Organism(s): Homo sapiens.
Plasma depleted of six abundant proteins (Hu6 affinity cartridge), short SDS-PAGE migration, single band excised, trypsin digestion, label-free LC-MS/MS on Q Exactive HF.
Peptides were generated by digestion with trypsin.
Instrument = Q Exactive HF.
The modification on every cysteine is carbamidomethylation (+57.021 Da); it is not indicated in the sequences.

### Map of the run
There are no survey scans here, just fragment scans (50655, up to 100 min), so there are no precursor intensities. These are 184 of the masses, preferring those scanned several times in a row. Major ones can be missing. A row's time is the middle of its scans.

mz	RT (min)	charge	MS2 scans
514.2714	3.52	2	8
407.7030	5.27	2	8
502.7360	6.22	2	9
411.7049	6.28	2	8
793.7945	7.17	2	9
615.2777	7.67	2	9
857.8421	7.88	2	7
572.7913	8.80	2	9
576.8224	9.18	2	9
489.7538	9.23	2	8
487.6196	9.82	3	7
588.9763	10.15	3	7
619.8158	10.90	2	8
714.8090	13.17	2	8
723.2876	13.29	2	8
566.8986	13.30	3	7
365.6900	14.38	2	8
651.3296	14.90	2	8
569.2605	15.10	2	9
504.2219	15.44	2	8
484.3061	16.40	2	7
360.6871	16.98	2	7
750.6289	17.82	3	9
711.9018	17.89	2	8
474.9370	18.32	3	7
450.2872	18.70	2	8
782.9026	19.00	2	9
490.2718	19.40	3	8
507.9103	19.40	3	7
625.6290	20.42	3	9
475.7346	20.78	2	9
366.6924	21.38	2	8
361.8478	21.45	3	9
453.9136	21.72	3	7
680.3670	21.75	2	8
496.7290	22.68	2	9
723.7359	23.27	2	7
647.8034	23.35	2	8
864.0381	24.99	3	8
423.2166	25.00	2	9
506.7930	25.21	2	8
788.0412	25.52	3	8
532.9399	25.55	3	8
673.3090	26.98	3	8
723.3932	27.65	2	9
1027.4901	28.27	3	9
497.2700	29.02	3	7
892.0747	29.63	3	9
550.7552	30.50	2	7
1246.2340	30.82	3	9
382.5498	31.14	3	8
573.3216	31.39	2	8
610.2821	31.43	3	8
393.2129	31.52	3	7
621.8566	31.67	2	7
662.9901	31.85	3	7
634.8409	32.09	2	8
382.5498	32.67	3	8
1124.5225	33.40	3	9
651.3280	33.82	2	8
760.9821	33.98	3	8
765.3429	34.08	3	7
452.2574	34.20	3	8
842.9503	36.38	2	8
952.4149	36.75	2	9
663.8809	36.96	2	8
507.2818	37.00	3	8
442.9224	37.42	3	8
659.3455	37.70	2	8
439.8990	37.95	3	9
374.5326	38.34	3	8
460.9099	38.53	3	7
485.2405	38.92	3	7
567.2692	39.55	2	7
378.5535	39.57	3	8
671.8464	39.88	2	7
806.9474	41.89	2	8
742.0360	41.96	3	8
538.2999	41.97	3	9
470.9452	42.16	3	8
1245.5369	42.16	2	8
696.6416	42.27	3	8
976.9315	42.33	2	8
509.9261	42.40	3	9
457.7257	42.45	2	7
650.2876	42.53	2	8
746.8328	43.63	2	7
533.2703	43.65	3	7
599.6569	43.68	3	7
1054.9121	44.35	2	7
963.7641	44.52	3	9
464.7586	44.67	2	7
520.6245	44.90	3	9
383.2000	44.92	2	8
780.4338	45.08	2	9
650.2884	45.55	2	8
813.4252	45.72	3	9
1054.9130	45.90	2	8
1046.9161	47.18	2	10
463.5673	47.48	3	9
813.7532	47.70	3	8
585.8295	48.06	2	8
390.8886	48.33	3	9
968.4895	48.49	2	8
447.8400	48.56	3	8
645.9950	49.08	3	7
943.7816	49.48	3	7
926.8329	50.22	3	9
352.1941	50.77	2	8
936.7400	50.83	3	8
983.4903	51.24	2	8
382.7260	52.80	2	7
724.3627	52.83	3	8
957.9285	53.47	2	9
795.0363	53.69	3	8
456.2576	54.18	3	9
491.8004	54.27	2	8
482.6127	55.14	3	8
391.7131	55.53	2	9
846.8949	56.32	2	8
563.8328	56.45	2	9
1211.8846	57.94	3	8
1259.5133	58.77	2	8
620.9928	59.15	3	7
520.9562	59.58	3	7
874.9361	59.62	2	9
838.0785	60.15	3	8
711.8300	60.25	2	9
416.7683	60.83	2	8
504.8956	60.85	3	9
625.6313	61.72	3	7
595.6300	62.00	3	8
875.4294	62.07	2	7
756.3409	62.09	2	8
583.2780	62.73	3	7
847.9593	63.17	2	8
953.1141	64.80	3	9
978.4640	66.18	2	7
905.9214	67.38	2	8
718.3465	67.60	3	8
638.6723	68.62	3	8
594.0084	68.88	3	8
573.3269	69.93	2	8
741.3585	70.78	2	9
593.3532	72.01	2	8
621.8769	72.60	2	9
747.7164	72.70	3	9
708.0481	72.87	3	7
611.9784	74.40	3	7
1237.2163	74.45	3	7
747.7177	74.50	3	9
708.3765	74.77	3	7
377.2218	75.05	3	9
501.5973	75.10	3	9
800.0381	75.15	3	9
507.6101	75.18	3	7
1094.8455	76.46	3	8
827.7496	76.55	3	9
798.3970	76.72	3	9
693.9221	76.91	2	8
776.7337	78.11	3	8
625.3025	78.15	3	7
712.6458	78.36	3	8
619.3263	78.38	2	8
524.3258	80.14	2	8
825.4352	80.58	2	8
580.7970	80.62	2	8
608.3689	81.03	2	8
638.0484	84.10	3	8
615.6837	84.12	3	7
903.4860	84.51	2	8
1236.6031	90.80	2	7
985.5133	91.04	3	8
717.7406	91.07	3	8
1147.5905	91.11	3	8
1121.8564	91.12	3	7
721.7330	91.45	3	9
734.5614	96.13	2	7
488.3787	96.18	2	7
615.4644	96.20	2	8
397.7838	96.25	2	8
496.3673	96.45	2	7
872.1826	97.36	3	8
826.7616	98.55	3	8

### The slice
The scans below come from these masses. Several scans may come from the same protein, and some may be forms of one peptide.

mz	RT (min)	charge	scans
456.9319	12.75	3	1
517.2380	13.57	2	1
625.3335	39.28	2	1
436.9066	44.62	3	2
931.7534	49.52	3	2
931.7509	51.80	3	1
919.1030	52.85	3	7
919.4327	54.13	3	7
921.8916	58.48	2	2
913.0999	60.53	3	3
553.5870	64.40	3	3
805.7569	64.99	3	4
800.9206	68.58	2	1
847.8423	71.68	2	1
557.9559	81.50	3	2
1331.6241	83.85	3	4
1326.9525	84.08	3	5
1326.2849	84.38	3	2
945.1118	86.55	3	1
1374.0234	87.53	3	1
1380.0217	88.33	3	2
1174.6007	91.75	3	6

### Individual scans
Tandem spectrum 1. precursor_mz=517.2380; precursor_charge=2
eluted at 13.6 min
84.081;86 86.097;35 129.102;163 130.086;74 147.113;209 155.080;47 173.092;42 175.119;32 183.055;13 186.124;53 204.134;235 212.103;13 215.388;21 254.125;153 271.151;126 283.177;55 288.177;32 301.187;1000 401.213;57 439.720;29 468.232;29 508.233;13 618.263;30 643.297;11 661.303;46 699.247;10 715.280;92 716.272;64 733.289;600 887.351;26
Leading candidate: NRW(diox)EDPGK (strong, 90%)
Protein: Complement C3 (C3, P01024)
Identified fragments:
m/z 147.113: y1+
m/z 204.134: y2+
m/z 301.187: y3+
m/z 271.151: b2+
m/z 618.263: b4+
m/z 733.289: b5+
m/z 129.102: y1-H2O+
m/z 130.086: y1-NH3+
m/z 186.124: y2-H2O+
m/z 283.177: y3-H2O+
m/z 254.125: b2-NH3+
m/z 715.280: b5-H2O+
m/z 508.233: precursor-H2O++
m/z 155.080: int(PG)
m/z 84.081: imm. K-NH3

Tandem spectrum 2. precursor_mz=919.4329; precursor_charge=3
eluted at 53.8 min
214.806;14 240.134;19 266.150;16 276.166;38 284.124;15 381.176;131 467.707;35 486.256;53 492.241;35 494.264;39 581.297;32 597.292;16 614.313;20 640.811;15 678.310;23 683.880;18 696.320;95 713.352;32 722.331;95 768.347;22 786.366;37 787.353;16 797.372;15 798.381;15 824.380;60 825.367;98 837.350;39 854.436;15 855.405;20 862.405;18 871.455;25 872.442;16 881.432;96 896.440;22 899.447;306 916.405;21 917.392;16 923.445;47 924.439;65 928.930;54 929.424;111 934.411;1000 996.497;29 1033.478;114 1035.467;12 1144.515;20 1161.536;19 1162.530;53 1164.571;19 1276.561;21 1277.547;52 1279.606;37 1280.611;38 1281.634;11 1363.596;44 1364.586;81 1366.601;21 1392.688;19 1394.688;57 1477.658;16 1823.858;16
Leading candidate: EGVQKEDIPPADLSDQ(deam)VPDTESETR (weak, 45%); EGVQKEDIPPADLSDQVPDTESETR at M+1 (weak, 45%)
A deamidated peptide is hard to tell from a heavier isotope of the unmodified one.
Protein: Complement C3 (C3, P01024)
Identified fragments, taking the likeliest candidate:
m/z 276.166: y2+
m/z 492.241: y4+
m/z 722.331: y6+
m/z 837.350: y7+
m/z 934.411: y8+
m/z 467.707: y8++
m/z 1033.478: y9+
m/z 1162.530: y10+
m/z 1277.547: y11+
m/z 1364.586: y12+
m/z 1477.658: y13+
m/z 929.424: y17++
m/z 824.380: y22+++
m/z 786.366: b7+
m/z 899.447: b8+
m/z 996.497: b9+
m/z 1164.571: b11+
m/z 1279.606: b12+
m/z 1392.688: b13+
m/z 862.405: b16++
m/z 916.405: y8-H2O+
m/z 917.392: y8-NH3+
m/z 1144.515: y10-H2O+
m/z 768.347: b7-H2O+
m/z 881.432: b8-H2O+
m/z 871.455: a8+
m/z 266.150: int(PPA)
m/z 284.124: int(PAD)
m/z 381.176: int(PPAD)
m/z 486.256: int(KEDI)
m/z 494.264: int(PPADL)
m/z 1280.611: b12+ isotope

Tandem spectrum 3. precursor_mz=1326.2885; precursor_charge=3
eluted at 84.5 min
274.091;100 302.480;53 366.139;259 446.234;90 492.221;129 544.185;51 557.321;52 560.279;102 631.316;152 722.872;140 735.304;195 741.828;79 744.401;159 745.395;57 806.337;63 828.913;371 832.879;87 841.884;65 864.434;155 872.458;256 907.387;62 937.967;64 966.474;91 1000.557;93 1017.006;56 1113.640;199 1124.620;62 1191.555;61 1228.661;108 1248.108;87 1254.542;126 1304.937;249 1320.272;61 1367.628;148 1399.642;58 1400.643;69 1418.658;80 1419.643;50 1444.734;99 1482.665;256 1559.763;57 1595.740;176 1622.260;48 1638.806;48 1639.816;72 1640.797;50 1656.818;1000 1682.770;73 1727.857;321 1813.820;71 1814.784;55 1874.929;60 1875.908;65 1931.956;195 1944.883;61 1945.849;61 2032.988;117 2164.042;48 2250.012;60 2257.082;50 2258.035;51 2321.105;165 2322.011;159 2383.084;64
Leading candidate: YRGDQDATM(ox)SILDISMMTGFAPDTDDLKQLANGVDR (very strong, 99%)
Protein: Complement C3 (C3, P01024)
Identified fragments:
m/z 446.234: y4+
m/z 560.279: y5+
m/z 631.316: y6+
m/z 744.401: y7+
m/z 872.458: y8+
m/z 1000.557: y9+
m/z 1113.640: y10+
m/z 557.321: y10++
m/z 1228.661: y11+
m/z 1444.734: y13+
m/z 722.872: y13++
m/z 1559.763: y14+
m/z 1656.818: y15+
m/z 828.913: y15++
m/z 1727.857: y16+
m/z 864.434: y16++
m/z 1874.929: y17+
m/z 937.967: y17++
m/z 1931.956: y18+
m/z 966.474: y18++
m/z 2032.988: y19+
m/z 1017.006: y19++
m/z 2164.042: y20+
m/z 1191.555: y22++
m/z 1248.108: y23++
m/z 492.221: b4+
m/z 735.304: b6+
m/z 806.337: b7+
m/z 907.387: b8+
m/z 1254.542: b11+
m/z 1367.628: b12+
m/z 1482.665: b13+
m/z 741.828: b13++
m/z 1595.740: b14+
m/z 1682.770: b15+
m/z 841.884: b15++
m/z 1813.820: b16+
m/z 1944.883: b17+
m/z 2250.012: b20+
m/z 1638.806: y15-H2O+
m/z 1639.816: y15-NH3+
m/z 1418.658: b13-CH4SO+
m/z 832.879: b15-H2O++
m/z 1320.272: precursor-H2O+++
m/z 544.185: int(PDTDD)

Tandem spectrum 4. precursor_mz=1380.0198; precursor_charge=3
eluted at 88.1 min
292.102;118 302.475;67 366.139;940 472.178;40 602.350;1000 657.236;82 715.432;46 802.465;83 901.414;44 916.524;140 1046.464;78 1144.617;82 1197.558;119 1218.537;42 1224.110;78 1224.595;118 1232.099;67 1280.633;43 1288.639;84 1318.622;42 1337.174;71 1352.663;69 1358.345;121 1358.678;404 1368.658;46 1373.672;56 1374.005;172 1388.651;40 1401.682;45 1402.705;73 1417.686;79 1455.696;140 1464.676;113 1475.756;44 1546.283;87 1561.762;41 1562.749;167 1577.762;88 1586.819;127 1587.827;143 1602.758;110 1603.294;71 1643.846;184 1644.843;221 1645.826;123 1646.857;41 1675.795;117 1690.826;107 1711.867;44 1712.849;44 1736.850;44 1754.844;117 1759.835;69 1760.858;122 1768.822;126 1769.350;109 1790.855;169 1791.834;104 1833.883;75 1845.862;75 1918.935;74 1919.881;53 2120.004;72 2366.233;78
Leading candidate: NNNEKDM(ox)ALTAFVLISLQEAKDICEEQVN(deam)SLPGSITK at M+1 (strong, 85%)
Protein: Complement C3 (C3, P01024)
Identified fragments:
m/z 602.350: y6+
m/z 715.432: y7+
m/z 802.465: y8+
m/z 1144.617: y11+
m/z 1402.705: y13+
m/z 1562.749: y14+
m/z 1675.795: y15+
m/z 1790.855: y16+
m/z 1918.935: y17+
m/z 1224.110: y22++
m/z 1280.633: y23++
m/z 1337.174: y24++
m/z 1546.283: y28++
m/z 1711.867: y31++
m/z 472.178: b4+
m/z 1046.464: b9+
m/z 1218.537: b11+
m/z 1464.676: b13+
m/z 1577.762: b14+
m/z 1690.826: b15+
m/z 1759.835: b16-H2O+
m/z 1760.858: b16-NH3+
m/z 1358.345: precursor-CH4SO+++
m/z 1373.672: precursor-H2O+++
m/z 1374.005: precursor-NH3+++
m/z 1358.678: precursor-CH4SO+++ isotope

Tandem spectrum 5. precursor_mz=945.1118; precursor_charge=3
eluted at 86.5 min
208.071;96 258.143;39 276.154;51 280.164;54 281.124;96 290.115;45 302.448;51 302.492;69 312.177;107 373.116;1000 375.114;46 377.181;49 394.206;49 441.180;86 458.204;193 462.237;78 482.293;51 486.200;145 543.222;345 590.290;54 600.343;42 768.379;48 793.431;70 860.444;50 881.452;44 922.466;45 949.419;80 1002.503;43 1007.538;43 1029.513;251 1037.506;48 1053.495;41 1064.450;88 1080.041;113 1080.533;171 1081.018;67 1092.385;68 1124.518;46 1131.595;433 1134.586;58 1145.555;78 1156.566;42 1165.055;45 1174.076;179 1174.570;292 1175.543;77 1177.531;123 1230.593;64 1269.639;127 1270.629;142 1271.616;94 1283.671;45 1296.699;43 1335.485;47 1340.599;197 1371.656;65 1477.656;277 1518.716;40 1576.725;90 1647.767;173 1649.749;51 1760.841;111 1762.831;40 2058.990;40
Leading candidate: QNMIGMTPTVIAVHYLDETEQWEK (strong, 90%)
Protein: Complement C3 (C3, P01024)
Identified fragments:
m/z 276.154: y2+
m/z 462.237: y3+
m/z 590.290: y4+
m/z 949.419: y7+
m/z 1064.450: y8+
m/z 1177.531: y9+
m/z 1340.599: y10+
m/z 1477.656: y11+
m/z 1576.725: y12+
m/z 1647.767: y13+
m/z 1760.841: y14+
m/z 1029.513: y17++
m/z 1080.041: y18++
m/z 1145.555: y19++
m/z 1174.076: y20++
m/z 1230.593: y21++
m/z 258.143: y2-H2O+
m/z 1165.055: y20-H2O++
m/z 290.115: int(GMT)
m/z 482.293: int(PTVIA)
m/z 1080.533: y18++ isotope
m/z 1174.570: y20++ isotope

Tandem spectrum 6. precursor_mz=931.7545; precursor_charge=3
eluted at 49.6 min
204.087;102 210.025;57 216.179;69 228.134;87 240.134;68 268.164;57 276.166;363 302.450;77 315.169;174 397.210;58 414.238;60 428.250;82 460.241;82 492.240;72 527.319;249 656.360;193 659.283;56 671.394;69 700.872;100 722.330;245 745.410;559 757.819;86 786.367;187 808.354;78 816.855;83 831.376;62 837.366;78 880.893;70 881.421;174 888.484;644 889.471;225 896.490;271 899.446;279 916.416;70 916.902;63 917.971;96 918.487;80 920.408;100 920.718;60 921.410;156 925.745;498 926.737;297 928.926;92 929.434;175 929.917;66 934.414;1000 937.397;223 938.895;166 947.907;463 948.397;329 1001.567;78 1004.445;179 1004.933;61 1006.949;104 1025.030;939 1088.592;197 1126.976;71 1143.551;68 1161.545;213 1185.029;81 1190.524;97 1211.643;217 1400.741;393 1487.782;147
Leading candidate: EGVQKEDIPPADLSDQVPDTESETR with a potassium ion in place of a proton (+37.956 Da); the site is not settled (weak, 40%)
Protein: Complement C3 (C3, P01024), if the peptide is right
Identified fragments:
m/z 276.166: y2+
m/z 492.240: y4+
m/z 722.330: y6+
m/z 837.366: y7+
m/z 934.414: y8+
m/z 1161.545: y10+
m/z 757.819: y13++
m/z 947.907: y17++
m/z 1004.445: y18++
m/z 1190.524: y21++
m/z 786.367: b7+
m/z 899.446: b8+
m/z 816.855: b15++
m/z 880.893: b16++
m/z 916.416: y8-H2O+
m/z 938.895: y17-H2O++
m/z 881.421: b8-H2O+
m/z 808.354: b15-NH3++
m/z 921.410: b17-H2O++
m/z 925.745: precursor-H2O+++
m/z 397.210: int(PADL)

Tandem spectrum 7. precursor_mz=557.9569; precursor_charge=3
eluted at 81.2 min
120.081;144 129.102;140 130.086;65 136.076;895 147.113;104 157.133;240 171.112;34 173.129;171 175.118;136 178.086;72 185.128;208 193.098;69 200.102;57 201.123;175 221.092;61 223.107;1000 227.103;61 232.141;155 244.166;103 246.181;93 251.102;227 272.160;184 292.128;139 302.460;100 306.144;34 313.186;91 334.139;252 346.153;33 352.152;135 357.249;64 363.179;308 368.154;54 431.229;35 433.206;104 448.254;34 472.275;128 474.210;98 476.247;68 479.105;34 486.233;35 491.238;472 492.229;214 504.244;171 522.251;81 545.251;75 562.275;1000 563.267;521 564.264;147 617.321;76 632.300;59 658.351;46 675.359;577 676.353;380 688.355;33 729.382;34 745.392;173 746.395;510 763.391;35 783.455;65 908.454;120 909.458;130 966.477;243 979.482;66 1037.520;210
Leading candidate: SYTVAIAGYALAQMGR (very strong, 99%)
Protein: Complement C3 (C3, P01024)
Identified fragments:
m/z 175.118: y1+
m/z 232.141: y2+
m/z 363.179: y3+
m/z 491.238: y4+
m/z 562.275: y5+
m/z 675.359: y6+
m/z 746.395: y7+
m/z 909.458: y8+
m/z 966.477: y9+
m/z 1037.520: y10+
m/z 251.102: b2+
m/z 352.152: b3+
m/z 522.251: b5+
m/z 763.391: b8+
m/z 346.153: y3-NH3+
m/z 474.210: y4-NH3+
m/z 545.251: y5-NH3+
m/z 334.139: b3-H2O+
m/z 433.206: b4-H2O+
m/z 504.244: b5-H2O+
m/z 745.392: b8-H2O+
m/z 908.454: b9-H2O+
m/z 979.482: b10-H2O+
m/z 223.107: a2+
m/z 157.133: int(AI-CO)
m/z 171.112: int(VA)
m/z 173.129: int(TV-CO)
m/z 185.128: int(AI)
m/z 193.098: int(GY-CO)
m/z 200.102: int(AQ)
m/z 201.123: int(TV)
m/z 221.092: int(GY)
m/z 272.160: int(TVA)
m/z 292.128: int(AGY)
m/z 313.186: int(LAQ)
m/z 136.076: imm. Y

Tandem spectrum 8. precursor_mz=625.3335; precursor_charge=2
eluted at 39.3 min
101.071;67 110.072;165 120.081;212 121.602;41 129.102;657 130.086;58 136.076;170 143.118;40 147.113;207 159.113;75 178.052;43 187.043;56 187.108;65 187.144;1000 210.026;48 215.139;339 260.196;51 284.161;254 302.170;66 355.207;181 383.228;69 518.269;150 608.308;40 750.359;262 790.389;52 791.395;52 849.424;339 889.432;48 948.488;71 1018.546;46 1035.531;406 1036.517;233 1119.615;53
Leading candidate: TLSVVTMYHAK (very strong, 99%)
Protein: Complement C3 (C3, P01024)
Identified fragments:
m/z 147.113: y1+
m/z 355.207: y3+
m/z 518.269: y4+
m/z 750.359: y6+
m/z 849.424: y7+
m/z 948.488: y8+
m/z 1035.531: y9+
m/z 215.139: b2+
m/z 302.170: b3+
m/z 129.102: y1-H2O+
m/z 130.086: y1-NH3+
m/z 284.161: b3-H2O+
m/z 383.228: b4-H2O+
m/z 187.144: a2+
m/z 159.113: int(SV-CO)
m/z 187.108: int(SV)
m/z 110.072: imm. H
m/z 136.076: imm. Y

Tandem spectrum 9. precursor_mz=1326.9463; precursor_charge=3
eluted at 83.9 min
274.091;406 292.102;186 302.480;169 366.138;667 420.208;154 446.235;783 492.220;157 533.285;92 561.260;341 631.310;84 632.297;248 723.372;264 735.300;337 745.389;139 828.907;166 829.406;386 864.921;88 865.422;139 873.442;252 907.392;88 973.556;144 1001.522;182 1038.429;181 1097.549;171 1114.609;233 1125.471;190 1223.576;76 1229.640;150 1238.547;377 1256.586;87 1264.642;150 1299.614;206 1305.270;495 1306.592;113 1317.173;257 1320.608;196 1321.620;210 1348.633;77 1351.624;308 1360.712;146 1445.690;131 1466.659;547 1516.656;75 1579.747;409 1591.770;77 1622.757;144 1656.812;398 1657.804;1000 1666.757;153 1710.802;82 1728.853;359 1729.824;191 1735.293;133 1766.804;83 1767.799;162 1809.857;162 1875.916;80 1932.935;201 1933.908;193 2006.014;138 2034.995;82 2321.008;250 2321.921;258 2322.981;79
Leading candidate: YRGDQDATMSILDISM(ox)MTGFAPDTDDLKQLAN(deam)GVDR at M+1 (strong, 90%)
Protein: Complement C3 (C3, P01024)
Identified fragments:
m/z 446.235: y4+
m/z 561.260: y5+
m/z 632.297: y6+
m/z 745.389: y7+
m/z 873.442: y8+
m/z 1001.522: y9+
m/z 1114.609: y10+
m/z 1229.640: y11+
m/z 723.372: y13++
m/z 1657.804: y15+
m/z 829.406: y15++
m/z 1728.853: y16+
m/z 864.921: y16++
m/z 1875.916: y17+
m/z 1932.935: y18+
m/z 1256.586: y23++
m/z 492.220: b4+
m/z 735.300: b6+
m/z 907.392: b8+
m/z 1038.429: b9+
m/z 1125.471: b10+
m/z 1238.547: b11+
m/z 1351.624: b12+
m/z 1466.659: b13+
m/z 1579.747: b14+
m/z 1666.757: b15+
m/z 2321.008: b21+
m/z 1766.804: b32++
m/z 1710.802: y16-H2O+
m/z 1735.293: y32-NH3++
m/z 1305.270: precursor-CH4SO+++
m/z 1320.608: precursor-H2O+++
m/z 865.422: y16++ isotope

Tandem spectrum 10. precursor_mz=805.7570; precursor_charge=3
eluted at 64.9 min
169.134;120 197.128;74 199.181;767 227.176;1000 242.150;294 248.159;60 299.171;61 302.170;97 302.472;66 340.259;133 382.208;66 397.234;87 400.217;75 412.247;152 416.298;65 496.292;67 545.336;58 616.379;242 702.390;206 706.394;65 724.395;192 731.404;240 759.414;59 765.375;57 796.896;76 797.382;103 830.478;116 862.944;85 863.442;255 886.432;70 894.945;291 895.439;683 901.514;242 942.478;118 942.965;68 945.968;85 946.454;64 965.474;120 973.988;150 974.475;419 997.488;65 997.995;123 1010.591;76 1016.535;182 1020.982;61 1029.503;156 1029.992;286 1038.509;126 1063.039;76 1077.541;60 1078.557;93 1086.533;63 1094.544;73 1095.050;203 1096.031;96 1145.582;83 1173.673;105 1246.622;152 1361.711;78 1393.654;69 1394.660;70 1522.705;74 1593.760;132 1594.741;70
Leading candidate: ILLQGTPVAQ(deam)M(ox)TEDAVDAERLK (very strong, 98%)
Protein: Complement C3 (C3, P01024)
Identified fragments:
m/z 416.298: y3+
m/z 545.336: y4+
m/z 616.379: y5+
m/z 731.404: y6+
m/z 830.478: y7+
m/z 901.514: y8+
m/z 1016.535: y9+
m/z 1145.582: y10+
m/z 1246.622: y11+
m/z 1393.654: y12+
m/z 1522.705: y13+
m/z 1593.760: y14+
m/z 797.382: y14++
m/z 895.439: y16++
m/z 945.968: y17++
m/z 974.475: y18++
m/z 1038.509: y19++
m/z 1095.050: y20++
m/z 227.176: b2+
m/z 340.259: b3+
m/z 765.375: y14-CH4SO++
m/z 863.442: y16-CH4SO++
m/z 886.432: y16-H2O++
m/z 942.478: y18-CH4SO++
m/z 965.474: y18-H2O++
m/z 1029.503: y19-H2O++
m/z 1029.992: y19-NH3++
m/z 1063.039: y20-CH4SO++
m/z 1086.533: y20-NH3++
m/z 199.181: a2+
m/z 169.134: int(PV-CO)
m/z 197.128: int(PV)
m/z 242.150: int(LQ)
m/z 299.171: int(LQG)
m/z 400.217: int(LQGT)
m/z 1394.660: y12+ isotope

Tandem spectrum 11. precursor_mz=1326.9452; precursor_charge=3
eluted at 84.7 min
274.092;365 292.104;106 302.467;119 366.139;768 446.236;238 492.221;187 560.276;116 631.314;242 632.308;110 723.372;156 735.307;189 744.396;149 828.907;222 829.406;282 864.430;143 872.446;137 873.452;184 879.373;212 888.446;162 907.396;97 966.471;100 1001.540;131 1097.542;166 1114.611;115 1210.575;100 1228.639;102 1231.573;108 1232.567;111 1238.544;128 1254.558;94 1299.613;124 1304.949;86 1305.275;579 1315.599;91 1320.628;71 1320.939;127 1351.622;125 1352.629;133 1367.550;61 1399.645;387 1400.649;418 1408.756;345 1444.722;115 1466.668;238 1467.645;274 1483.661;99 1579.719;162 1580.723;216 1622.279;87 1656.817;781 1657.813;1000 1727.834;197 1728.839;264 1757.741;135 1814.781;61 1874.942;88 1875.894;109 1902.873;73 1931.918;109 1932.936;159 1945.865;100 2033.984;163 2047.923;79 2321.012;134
Leading candidate: YRGDQDATMSILDISM(ox)MTGFAPDTDDLKQ(deam)LANGVDR at M+1 (strong, 90%)
Protein: Complement C3 (C3, P01024)
Identified fragments:
m/z 446.236: y4+
m/z 560.276: y5+
m/z 631.314: y6+
m/z 744.396: y7+
m/z 873.452: y8+
m/z 1001.540: y9+
m/z 1114.611: y10+
m/z 723.372: y13++
m/z 1657.813: y15+
m/z 829.406: y15++
m/z 1728.839: y16+
m/z 1875.894: y17+
m/z 1932.936: y18+
m/z 2033.984: y19+
m/z 1622.279: y30++
m/z 492.221: b4+
m/z 735.307: b6+
m/z 907.396: b8+
m/z 1238.544: b11+
m/z 1351.622: b12+
m/z 1466.668: b13+
m/z 1579.719: b14+
m/z 2321.012: b21+
m/z 1305.275: precursor-CH4SO+++
m/z 1320.628: precursor-H2O+++
m/z 1320.939: precursor-NH3+++
m/z 1352.629: b12+ isotope
m/z 1580.723: b14+ isotope

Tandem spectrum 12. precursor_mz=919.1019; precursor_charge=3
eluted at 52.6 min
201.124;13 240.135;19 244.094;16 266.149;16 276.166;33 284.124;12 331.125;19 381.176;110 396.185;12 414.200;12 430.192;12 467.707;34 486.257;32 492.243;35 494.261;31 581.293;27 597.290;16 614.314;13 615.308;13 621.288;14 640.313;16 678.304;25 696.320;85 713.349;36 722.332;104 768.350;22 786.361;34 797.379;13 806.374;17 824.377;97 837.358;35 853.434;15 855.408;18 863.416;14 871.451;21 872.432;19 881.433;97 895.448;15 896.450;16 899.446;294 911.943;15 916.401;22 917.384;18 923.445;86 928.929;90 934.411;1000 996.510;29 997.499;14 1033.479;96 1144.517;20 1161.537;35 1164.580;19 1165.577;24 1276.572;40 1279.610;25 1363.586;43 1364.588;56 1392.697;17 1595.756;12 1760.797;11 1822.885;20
Leading candidate: EGVQKEDIPPADLSDQVPDTESETR (very strong, 99%)
Protein: Complement C3 (C3, P01024)
Identified fragments:
m/z 276.166: y2+
m/z 492.243: y4+
m/z 621.288: y5+
m/z 722.332: y6+
m/z 837.358: y7+
m/z 934.411: y8+
m/z 467.707: y8++
m/z 1033.479: y9+
m/z 1161.537: y10+
m/z 1276.572: y11+
m/z 1363.586: y12+
m/z 928.929: y17++
m/z 414.200: b4+
m/z 786.361: b7+
m/z 899.446: b8+
m/z 996.510: b9+
m/z 1164.580: b11+
m/z 1279.610: b12+
m/z 640.313: b12++
m/z 1392.697: b13+
m/z 916.401: y8-H2O+
m/z 917.384: y8-NH3+
m/z 1144.517: y10-NH3+
m/z 396.185: b4-H2O+
m/z 768.350: b7-H2O+
m/z 881.433: b8-H2O+
m/z 871.451: a8+
m/z 201.124: int(LS)
m/z 244.094: int(DQ)
m/z 266.149: int(PPA)
m/z 284.124: int(PAD)
m/z 331.125: int(SDQ)
m/z 381.176: int(PPAD)
m/z 430.192: int(SDQV)
m/z 486.257: int(KEDI)
m/z 494.261: int(PPADL)
m/z 581.293: int(PPADLS)
m/z 1165.577: b11+ isotope
m/z 1364.588: y12+ isotope

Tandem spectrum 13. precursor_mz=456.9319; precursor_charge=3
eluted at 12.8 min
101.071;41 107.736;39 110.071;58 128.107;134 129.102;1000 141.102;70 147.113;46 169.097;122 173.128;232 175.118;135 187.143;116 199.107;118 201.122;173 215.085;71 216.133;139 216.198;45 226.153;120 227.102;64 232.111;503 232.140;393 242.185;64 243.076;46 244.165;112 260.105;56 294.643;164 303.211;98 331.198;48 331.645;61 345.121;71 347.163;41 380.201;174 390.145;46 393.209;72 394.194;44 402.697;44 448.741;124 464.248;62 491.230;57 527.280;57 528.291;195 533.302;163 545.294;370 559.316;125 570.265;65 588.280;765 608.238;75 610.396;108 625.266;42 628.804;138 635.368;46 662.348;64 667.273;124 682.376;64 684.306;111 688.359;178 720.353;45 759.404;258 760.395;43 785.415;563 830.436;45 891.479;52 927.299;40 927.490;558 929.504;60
Leading candidate: VTIKPAPETEKR (very strong, 99%)
Protein: Complement C3 (C3, P01024)
Identified fragments:
m/z 175.118: y1+
m/z 303.211: y2+
m/z 533.302: y4+
m/z 662.348: y5+
m/z 759.404: y6+
m/z 380.201: y6++
m/z 830.436: y7+
m/z 927.490: y8+
m/z 464.248: y8++
m/z 528.291: y9++
m/z 635.368: y11++
m/z 201.122: b2+
m/z 610.396: b6+
m/z 173.128: a2+

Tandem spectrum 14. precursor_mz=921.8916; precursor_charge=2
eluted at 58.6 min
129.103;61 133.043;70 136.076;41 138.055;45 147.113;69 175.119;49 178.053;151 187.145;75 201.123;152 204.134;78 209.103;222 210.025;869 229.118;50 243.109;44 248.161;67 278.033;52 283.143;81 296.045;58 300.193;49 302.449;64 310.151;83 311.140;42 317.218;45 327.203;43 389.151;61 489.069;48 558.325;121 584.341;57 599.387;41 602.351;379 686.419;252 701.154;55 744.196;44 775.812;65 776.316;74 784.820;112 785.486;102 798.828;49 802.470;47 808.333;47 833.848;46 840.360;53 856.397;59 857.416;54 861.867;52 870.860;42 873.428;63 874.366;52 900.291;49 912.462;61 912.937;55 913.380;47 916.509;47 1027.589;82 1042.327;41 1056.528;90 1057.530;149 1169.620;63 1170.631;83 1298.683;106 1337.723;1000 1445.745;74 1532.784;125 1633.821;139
Leading candidate: DICEEQVNSLPGSITK plus an iron(III) ion in place of three protons (+52.911 Da), site not determined (weak, 40%)
Protein: Complement C3 (C3, P01024), if the peptide is right
Identified fragments:
m/z 147.113: y1+
m/z 248.161: y2+
m/z 602.351: y6+
m/z 802.470: y8+
m/z 916.509: y9+
m/z 229.118: b2+
m/z 389.151: b3+
m/z 129.103: y1-H2O+
m/z 584.341: y6-H2O+
m/z 798.828: y14-H2O++
m/z 201.123: a2+
m/z 913.380: precursor-NH3++
m/z 133.043: imm. C(cam)

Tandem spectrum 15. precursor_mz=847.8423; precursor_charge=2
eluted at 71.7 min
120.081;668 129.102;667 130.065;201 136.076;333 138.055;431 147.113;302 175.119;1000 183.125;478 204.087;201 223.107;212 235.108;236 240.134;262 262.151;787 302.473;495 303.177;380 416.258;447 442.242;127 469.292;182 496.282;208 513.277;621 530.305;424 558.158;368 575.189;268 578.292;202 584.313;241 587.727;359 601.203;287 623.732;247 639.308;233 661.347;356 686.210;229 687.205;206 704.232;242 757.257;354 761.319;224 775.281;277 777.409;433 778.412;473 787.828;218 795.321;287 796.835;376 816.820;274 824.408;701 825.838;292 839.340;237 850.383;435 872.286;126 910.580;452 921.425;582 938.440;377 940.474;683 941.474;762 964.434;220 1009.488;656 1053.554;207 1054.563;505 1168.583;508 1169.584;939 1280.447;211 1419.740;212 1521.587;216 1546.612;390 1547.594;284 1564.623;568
Leading candidate: AGDFLEANYMNLQR plus an iron(III) ion in place of three protons (+52.911 Da), site not determined (strong, 90%)
Protein: Complement C3 (C3, P01024)
Identified fragments:
m/z 175.119: y1+
m/z 303.177: y2+
m/z 416.258: y3+
m/z 530.305: y4+
m/z 661.347: y5+
m/z 824.408: y6+
m/z 1009.488: y8+
m/z 513.277: y4-NH3+
m/z 921.425: y7-NH3+
m/z 120.081: imm. F
m/z 136.076: imm. Y

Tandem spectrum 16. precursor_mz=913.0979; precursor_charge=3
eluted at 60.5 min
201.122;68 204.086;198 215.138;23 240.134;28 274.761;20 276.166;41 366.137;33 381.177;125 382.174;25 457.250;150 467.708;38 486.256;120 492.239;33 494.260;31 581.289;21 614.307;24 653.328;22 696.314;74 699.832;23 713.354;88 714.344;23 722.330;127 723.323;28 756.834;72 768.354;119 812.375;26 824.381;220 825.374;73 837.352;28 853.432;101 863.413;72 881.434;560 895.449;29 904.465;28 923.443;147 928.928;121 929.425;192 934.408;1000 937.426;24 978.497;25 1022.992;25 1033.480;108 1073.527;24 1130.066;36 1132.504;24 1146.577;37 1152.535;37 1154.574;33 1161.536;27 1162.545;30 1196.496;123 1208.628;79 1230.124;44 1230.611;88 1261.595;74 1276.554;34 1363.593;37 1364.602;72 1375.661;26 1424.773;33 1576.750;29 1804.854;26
Leading candidate: EGVQKED(-h2o)IPPADLSDQVPDTESETR (weak, 45%); EGVQKE(-h2o)DIPPADLSDQVPDTESETR (weak, 40%)
These differ only in where the modification sits.
Protein: Complement C3 (C3, P01024)
Identified fragments, taking the likeliest candidate:
m/z 276.166: y2+
m/z 492.239: y4+
m/z 722.330: y6+
m/z 837.352: y7+
m/z 934.408: y8+
m/z 467.708: y8++
m/z 1033.480: y9+
m/z 1161.536: y10+
m/z 1276.554: y11+
m/z 1363.593: y12+
m/z 928.928: y17++
m/z 1162.545: y21++
m/z 768.354: b7+
m/z 881.434: b8+
m/z 1146.577: b11+
m/z 1261.595: b12+
m/z 1576.750: b15+
m/z 653.328: b6-H2O+
m/z 201.122: int(LS)
m/z 381.177: int(PPAD)
m/z 494.260: int(PPADL)
m/z 581.289: int(PPADLS)
m/z 929.425: y17++ isotope

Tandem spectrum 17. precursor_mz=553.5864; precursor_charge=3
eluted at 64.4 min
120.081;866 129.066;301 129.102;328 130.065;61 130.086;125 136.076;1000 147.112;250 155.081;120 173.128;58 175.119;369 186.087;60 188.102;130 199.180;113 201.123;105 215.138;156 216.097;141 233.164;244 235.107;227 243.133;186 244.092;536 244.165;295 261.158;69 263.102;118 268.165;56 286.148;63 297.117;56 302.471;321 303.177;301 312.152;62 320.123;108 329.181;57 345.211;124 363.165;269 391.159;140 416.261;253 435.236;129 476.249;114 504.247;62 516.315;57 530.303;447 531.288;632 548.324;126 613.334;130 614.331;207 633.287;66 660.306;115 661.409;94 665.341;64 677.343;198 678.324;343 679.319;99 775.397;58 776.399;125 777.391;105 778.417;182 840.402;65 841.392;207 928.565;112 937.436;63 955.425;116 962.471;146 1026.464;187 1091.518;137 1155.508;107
Against scan 15, the neutral mass is about 35.93 Da lighter. The peaks in common include that scan's y1+, y2+, y3+ and y4+.
Leading candidate: AGDFLEAN(deam)YM(ox)NLQR (weak, 60%); AGDFLEANYM(ox)N(deam)LQR (very weak, 35%)
These differ only in where the modification sits.
Protein: Complement C3 (C3, P01024)
Identified fragments, taking the likeliest candidate:
m/z 175.119: y1+
m/z 303.177: y2+
m/z 416.261: y3+
m/z 530.303: y4+
m/z 677.343: y5+
m/z 840.402: y6+
m/z 955.425: y7+
m/z 1026.464: y8+
m/z 1155.508: y9+
m/z 129.066: b2+
m/z 244.092: b3+
m/z 391.159: b4+
m/z 504.247: b5+
m/z 633.287: b6+
m/z 286.148: y2-NH3+
m/z 660.306: y5-NH3+
m/z 776.399: y6-CH4SO+
m/z 962.471: y8-CH4SO+
m/z 216.097: a3+
m/z 363.165: a4+
m/z 476.249: a5+
m/z 215.138: int(LE-CO)
m/z 233.164: int(FL-CO)
m/z 235.107: int(DF-CO)
m/z 243.133: int(LE)
m/z 261.158: int(FL)
m/z 263.102: int(DF)
m/z 320.123: int(GDF)
m/z 120.081: imm. F
m/z 136.076: imm. Y

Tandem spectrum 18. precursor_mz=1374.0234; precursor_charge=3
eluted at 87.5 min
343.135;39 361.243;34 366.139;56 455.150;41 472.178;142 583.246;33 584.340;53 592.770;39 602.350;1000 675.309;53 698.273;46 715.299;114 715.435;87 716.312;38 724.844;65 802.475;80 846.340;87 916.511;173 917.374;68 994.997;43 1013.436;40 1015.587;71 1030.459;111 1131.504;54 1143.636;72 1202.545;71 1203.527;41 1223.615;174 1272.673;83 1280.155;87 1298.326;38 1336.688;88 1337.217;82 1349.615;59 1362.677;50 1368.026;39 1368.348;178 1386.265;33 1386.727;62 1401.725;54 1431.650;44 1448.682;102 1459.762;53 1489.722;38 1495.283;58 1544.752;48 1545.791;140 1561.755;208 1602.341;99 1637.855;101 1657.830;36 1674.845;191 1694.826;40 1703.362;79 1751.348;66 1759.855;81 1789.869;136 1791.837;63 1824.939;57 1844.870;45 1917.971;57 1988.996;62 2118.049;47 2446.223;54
Leading candidate: NNNEKDMALTAFVLISLQEAKDICEEQVNSLPGSITK (very strong, 99%)
Protein: Complement C3 (C3, P01024)
Identified fragments:
m/z 361.243: y3+
m/z 602.350: y6+
m/z 715.435: y7+
m/z 802.475: y8+
m/z 916.511: y9+
m/z 1015.587: y10+
m/z 1143.636: y11+
m/z 1272.673: y12+
m/z 1401.725: y13+
m/z 1789.869: y16+
m/z 1917.971: y17+
m/z 1988.996: y18+
m/z 994.997: y18++
m/z 2118.049: y19+
m/z 1336.688: y24++
m/z 1459.762: y26++
m/z 1495.283: y27++
m/z 1545.791: y28++
m/z 1602.341: y29++
m/z 1637.855: y30++
m/z 1703.362: y31++
m/z 1824.939: y33++
m/z 343.135: b3+
m/z 472.178: b4+
m/z 715.299: b6+
m/z 846.340: b7+
m/z 917.374: b8+
m/z 1030.459: b9+
m/z 1131.504: b10+
m/z 1202.545: b11+
m/z 1349.615: b12+
m/z 675.309: b12++
m/z 1448.682: b13+
m/z 724.844: b13++
m/z 1561.755: b14+
m/z 1674.845: b15+
m/z 2446.223: b22+
m/z 1223.615: b22++
m/z 1280.155: b23++
m/z 1759.855: b31++
m/z 584.340: y6-H2O+
m/z 455.150: b4-NH3+
m/z 583.246: b5-NH3+
m/z 698.273: b6-NH3+
m/z 1013.436: b9-NH3+
m/z 592.770: b11-H2O++
m/z 1431.650: b13-NH3+
m/z 1544.752: b14-NH3+
m/z 1657.830: b15-NH3+
m/z 1751.348: b31-NH3++
m/z 1368.026: precursor-H2O+++
m/z 1368.348: precursor-NH3+++

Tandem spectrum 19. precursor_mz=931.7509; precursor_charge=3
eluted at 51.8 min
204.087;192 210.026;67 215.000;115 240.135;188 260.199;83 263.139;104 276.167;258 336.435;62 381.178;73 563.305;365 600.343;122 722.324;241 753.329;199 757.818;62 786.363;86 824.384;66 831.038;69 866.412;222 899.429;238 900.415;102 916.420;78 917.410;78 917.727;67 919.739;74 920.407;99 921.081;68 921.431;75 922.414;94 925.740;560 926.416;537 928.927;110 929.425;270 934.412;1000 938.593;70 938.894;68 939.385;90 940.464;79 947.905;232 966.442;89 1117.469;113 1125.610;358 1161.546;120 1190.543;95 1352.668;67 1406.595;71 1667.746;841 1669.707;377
Leading candidate: EGVQKEDIPPADLSDQVPDTESETR with a calcium ion in place of two protons (+37.947 Da); the site is not settled (weak, 40%)
Protein: Complement C3 (C3, P01024), if the peptide is right
Identified fragments:
m/z 276.167: y2+
m/z 722.324: y6+
m/z 934.412: y8+
m/z 1161.546: y10+
m/z 757.818: y13++
m/z 947.905: y17++
m/z 786.363: b7+
m/z 938.894: y17-H2O++
m/z 939.385: y17-NH3++
m/z 1117.469: y20-H2O++
m/z 263.139: b5-NH3++
m/z 925.740: precursor-H2O+++
m/z 381.178: int(PPAD)

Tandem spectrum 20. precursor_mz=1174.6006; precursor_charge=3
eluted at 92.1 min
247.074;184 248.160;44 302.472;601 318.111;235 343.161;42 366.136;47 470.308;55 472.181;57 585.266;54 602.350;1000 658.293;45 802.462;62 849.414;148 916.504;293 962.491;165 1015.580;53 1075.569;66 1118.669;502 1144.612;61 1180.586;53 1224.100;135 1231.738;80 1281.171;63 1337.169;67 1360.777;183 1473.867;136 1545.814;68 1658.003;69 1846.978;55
Against scan 18, the neutral mass is about 598.27 Da lighter. Shared peaks include scan 18's y6+, y8+, y9+ and y10+.
Leading candidate: DMALTAFVLISLQEAKDICEEQ(deam)VNSLPGSITK (moderate, 65%); DMALTAFVLISLQ(deam)EAKDICEEQVNSLPGSITK (very weak, 15%)
These differ only in where the modification sits.
Protein: Complement C3 (C3, P01024)
Identified fragments, taking the likeliest candidate:
m/z 248.160: y2+
m/z 602.350: y6+
m/z 802.462: y8+
m/z 916.504: y9+
m/z 1015.580: y10+
m/z 1144.612: y11+
m/z 1180.586: y21++
m/z 1224.100: y22++
m/z 1337.169: y24++
m/z 247.074: b2+
m/z 318.111: b3+
m/z 849.414: b8+
m/z 962.491: b9+
m/z 1075.569: b10+
m/z 1846.978: b17+
m/z 585.266: b6-H2O+
m/z 343.161: int(Q(deam)VN)

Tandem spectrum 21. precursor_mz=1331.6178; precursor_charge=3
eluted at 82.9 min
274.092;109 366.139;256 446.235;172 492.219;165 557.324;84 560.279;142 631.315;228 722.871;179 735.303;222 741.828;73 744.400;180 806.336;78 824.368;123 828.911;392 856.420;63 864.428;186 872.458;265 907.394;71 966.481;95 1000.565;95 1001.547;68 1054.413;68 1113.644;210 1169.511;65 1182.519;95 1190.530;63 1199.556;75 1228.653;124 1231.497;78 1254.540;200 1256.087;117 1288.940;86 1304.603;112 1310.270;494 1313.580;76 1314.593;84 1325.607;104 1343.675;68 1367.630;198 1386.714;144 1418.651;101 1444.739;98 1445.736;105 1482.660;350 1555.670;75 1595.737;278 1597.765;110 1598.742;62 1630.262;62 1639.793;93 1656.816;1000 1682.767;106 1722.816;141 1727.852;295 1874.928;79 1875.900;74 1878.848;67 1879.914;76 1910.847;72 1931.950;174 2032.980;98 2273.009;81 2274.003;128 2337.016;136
Against scan 3, the neutral mass is about 15.99 Da heavier. Recurring here: that scan's y15+, y15++, y16+, y16++, y17+, y18+, y18++ and y19+. Shifted by that mass, divided by the ion's charge: that scan's y22++ to 1199.556, y23++ to 1256.087.
Leading candidate: YRGDQDATM(ox)SILDISMM(ox)TGFAPDTDDLKQLANGVDR (weak, 50%); YRGDQDATM(ox)SILDISM(ox)MTGFAPDTDDLKQLANGVDR (weak, 50%)
These differ only in where the modification sits.
Protein: Complement C3 (C3, P01024)
Identified fragments, taking the likeliest candidate:
m/z 446.235: y4+
m/z 560.279: y5+
m/z 631.315: y6+
m/z 744.400: y7+
m/z 872.458: y8+
m/z 1000.565: y9+
m/z 1113.644: y10+
m/z 557.324: y10++
m/z 1228.653: y11+
m/z 1343.675: y12+
m/z 1444.739: y13+
m/z 722.871: y13++
m/z 1656.816: y15+
m/z 828.911: y15++
m/z 1727.852: y16+
m/z 864.428: y16++
m/z 1874.928: y17+
m/z 1931.950: y18+
m/z 966.481: y18++
m/z 2032.980: y19+
m/z 1199.556: y22++
m/z 1256.087: y23++
m/z 492.219: b4+
m/z 735.303: b6+
m/z 806.336: b7+
m/z 907.394: b8+
m/z 1054.413: b9+
m/z 1254.540: b11+
m/z 1367.630: b12+
m/z 1482.660: b13+
m/z 741.828: b13++
m/z 1595.737: b14+
m/z 1682.767: b15+
m/z 2337.016: b21+
m/z 1639.793: y15-NH3+
m/z 1190.530: y22-H2O++
m/z 1304.603: y24-H2O++
m/z 1418.651: b13-CH4SO+
m/z 2273.009: b21-CH4SO+
m/z 1325.607: precursor-H2O+++
m/z 1445.736: y13+ isotope
m/z 2274.003: b21-CH4SO+ isotope

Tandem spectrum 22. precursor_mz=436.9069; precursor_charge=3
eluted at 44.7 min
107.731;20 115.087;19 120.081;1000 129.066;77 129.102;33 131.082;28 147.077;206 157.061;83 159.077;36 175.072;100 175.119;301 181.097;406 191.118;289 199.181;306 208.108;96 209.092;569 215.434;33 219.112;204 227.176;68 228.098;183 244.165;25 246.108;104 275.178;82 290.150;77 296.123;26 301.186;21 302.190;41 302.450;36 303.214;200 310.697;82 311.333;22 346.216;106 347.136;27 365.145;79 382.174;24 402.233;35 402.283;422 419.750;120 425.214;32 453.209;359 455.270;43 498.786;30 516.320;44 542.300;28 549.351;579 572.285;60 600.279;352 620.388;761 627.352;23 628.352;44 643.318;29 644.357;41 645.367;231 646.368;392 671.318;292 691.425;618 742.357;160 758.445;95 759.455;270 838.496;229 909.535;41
Leading candidate: QPSSAFAAFVKR (very strong, 99%)
Protein: Complement C3 (C3, P01024)
Identified fragments:
m/z 175.119: y1+
m/z 303.214: y2+
m/z 402.283: y3+
m/z 549.351: y4+
m/z 275.178: y4++
m/z 620.388: y5+
m/z 310.697: y5++
m/z 691.425: y6+
m/z 346.216: y6++
m/z 838.496: y7+
m/z 419.750: y7++
m/z 909.535: y8+
m/z 455.270: y8++
m/z 498.786: y9++
m/z 542.300: y10++
m/z 208.108: b2-H2O+
m/z 209.092: b2-NH3+
m/z 296.123: b3-NH3+
m/z 382.174: b4-H2O+
m/z 453.209: b5-H2O+
m/z 600.279: b6-H2O+
m/z 671.318: b7-H2O+
m/z 742.357: b8-H2O+
m/z 131.082: int(SA-CO)
m/z 147.077: int(SS-CO)
m/z 157.061: int(SS-H2O)
m/z 159.077: int(SA)
m/z 175.072: int(SS)
m/z 191.118: int(AF-CO)
m/z 219.112: int(AF)
m/z 228.098: int(SSA-H2O)
m/z 246.108: int(SSA)
m/z 290.150: int(AFA)
m/z 120.081: imm. F

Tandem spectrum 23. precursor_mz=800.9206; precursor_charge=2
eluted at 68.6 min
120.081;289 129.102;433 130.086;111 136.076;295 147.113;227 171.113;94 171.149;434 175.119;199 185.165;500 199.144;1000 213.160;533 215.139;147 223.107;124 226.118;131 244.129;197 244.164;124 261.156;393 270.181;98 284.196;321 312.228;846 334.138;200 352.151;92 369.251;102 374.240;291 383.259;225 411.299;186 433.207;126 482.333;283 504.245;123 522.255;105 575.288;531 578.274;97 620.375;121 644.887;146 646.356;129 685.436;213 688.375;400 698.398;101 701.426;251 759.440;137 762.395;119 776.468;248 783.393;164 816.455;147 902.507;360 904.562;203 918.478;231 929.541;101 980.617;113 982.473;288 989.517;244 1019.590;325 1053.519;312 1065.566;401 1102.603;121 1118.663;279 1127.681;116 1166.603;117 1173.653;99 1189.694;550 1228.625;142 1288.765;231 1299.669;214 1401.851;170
Leading candidate: YTVAIAGYALAQM(ox)GR (weak, 40%)
Protein: Complement C3 (C3, P01024), if the peptide is right
Identified fragments:
m/z 175.119: y1+
m/z 578.274: y5+
m/z 762.395: y7+
m/z 982.473: y9+
m/z 1053.519: y10+
m/z 1166.603: y11+
m/z 698.398: y7-CH4SO+
m/z 918.478: y9-CH4SO+
m/z 989.517: y10-CH4SO+
m/z 1102.603: y11-CH4SO+
m/z 575.288: y11-NH3++
m/z 136.076: imm. Y

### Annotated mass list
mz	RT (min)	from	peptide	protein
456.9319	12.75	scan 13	VTIKPAPETEKR	C3
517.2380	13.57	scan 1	NRW(diox)EDPGK	C3
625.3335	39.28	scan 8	TLSVVTMYHAK	C3
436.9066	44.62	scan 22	QPSSAFAAFVKR	C3
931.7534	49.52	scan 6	EGVQKEDIPPADLSDQVPDTESETR and a potassium ion in place of a proton (+37.956 Da), position not fixed by the fragments (only a guess)	C3, if the peptide is right
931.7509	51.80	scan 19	EGVQKEDIPPADLSDQVPDTESETR, carrying a calcium ion in place of two protons (+37.947 Da) at an undetermined site (only a guess)	C3, if the peptide is right
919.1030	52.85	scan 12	EGVQKEDIPPADLSDQVPDTESETR	C3
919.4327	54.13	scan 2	EGVQKEDIPPADLSDQ(deam)VPDTESETR (uncertain)	C3
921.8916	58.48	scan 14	DICEEQVNSLPGSITK with an iron(III) ion in place of three protons (+52.911 Da) (unlocalised) (only a guess)	C3, if the peptide is right
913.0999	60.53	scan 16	EGVQKED(-h2o)IPPADLSDQVPDTESETR (site uncertain)	C3
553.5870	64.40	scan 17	AGDFLEAN(deam)YM(ox)NLQR (site uncertain)	C3
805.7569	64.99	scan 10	ILLQGTPVAQ(deam)M(ox)TEDAVDAERLK	C3
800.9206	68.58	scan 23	YTVAIAGYALAQM(ox)GR (only a guess)	C3, if the peptide is right
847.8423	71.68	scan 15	AGDFLEANYMNLQR plus an iron(III) ion in place of three protons (+52.911 Da), site not determined	C3
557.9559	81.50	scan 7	SYTVAIAGYALAQMGR	C3
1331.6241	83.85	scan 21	YRGDQDATM(ox)SILDISMM(ox)TGFAPDTDDLKQLANGVDR (site uncertain)	C3
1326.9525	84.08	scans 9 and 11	YRGDQDATMSILDISM(ox)MTGFAPDTDDLKQLAN(deam)GVDR at M+1	C3
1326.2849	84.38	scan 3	YRGDQDATM(ox)SILDISMMTGFAPDTDDLKQLANGVDR	C3
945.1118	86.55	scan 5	QNMIGMTPTVIAVHYLDETEQWEK	C3
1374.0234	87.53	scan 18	NNNEKDMALTAFVLISLQEAKDICEEQVNSLPGSITK	C3
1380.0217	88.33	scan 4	NNNEKDM(ox)ALTAFVLISLQEAKDICEEQVN(deam)SLPGSITK at M+1	C3
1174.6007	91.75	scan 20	DMALTAFVLISLQEAKDICEEQ(deam)VNSLPGSITK (site uncertain)	C3

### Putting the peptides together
- Scans 1, 2, 3, 4, 5, 7, 8, 9, 10, 11, 12, 13, 15, 16, 17, 18, 20, 21 and 22: 12 peptides of Complement C3 (C3, P01024). These scans cover residues 955-1001, 1013-1036, 1061-1072, 1135-1201, 1218-1225, 1341-1351, 1365-1376 and 1392-1427 of its 1663 residues. Scans 6, 14, 19 and 23 may belong here too.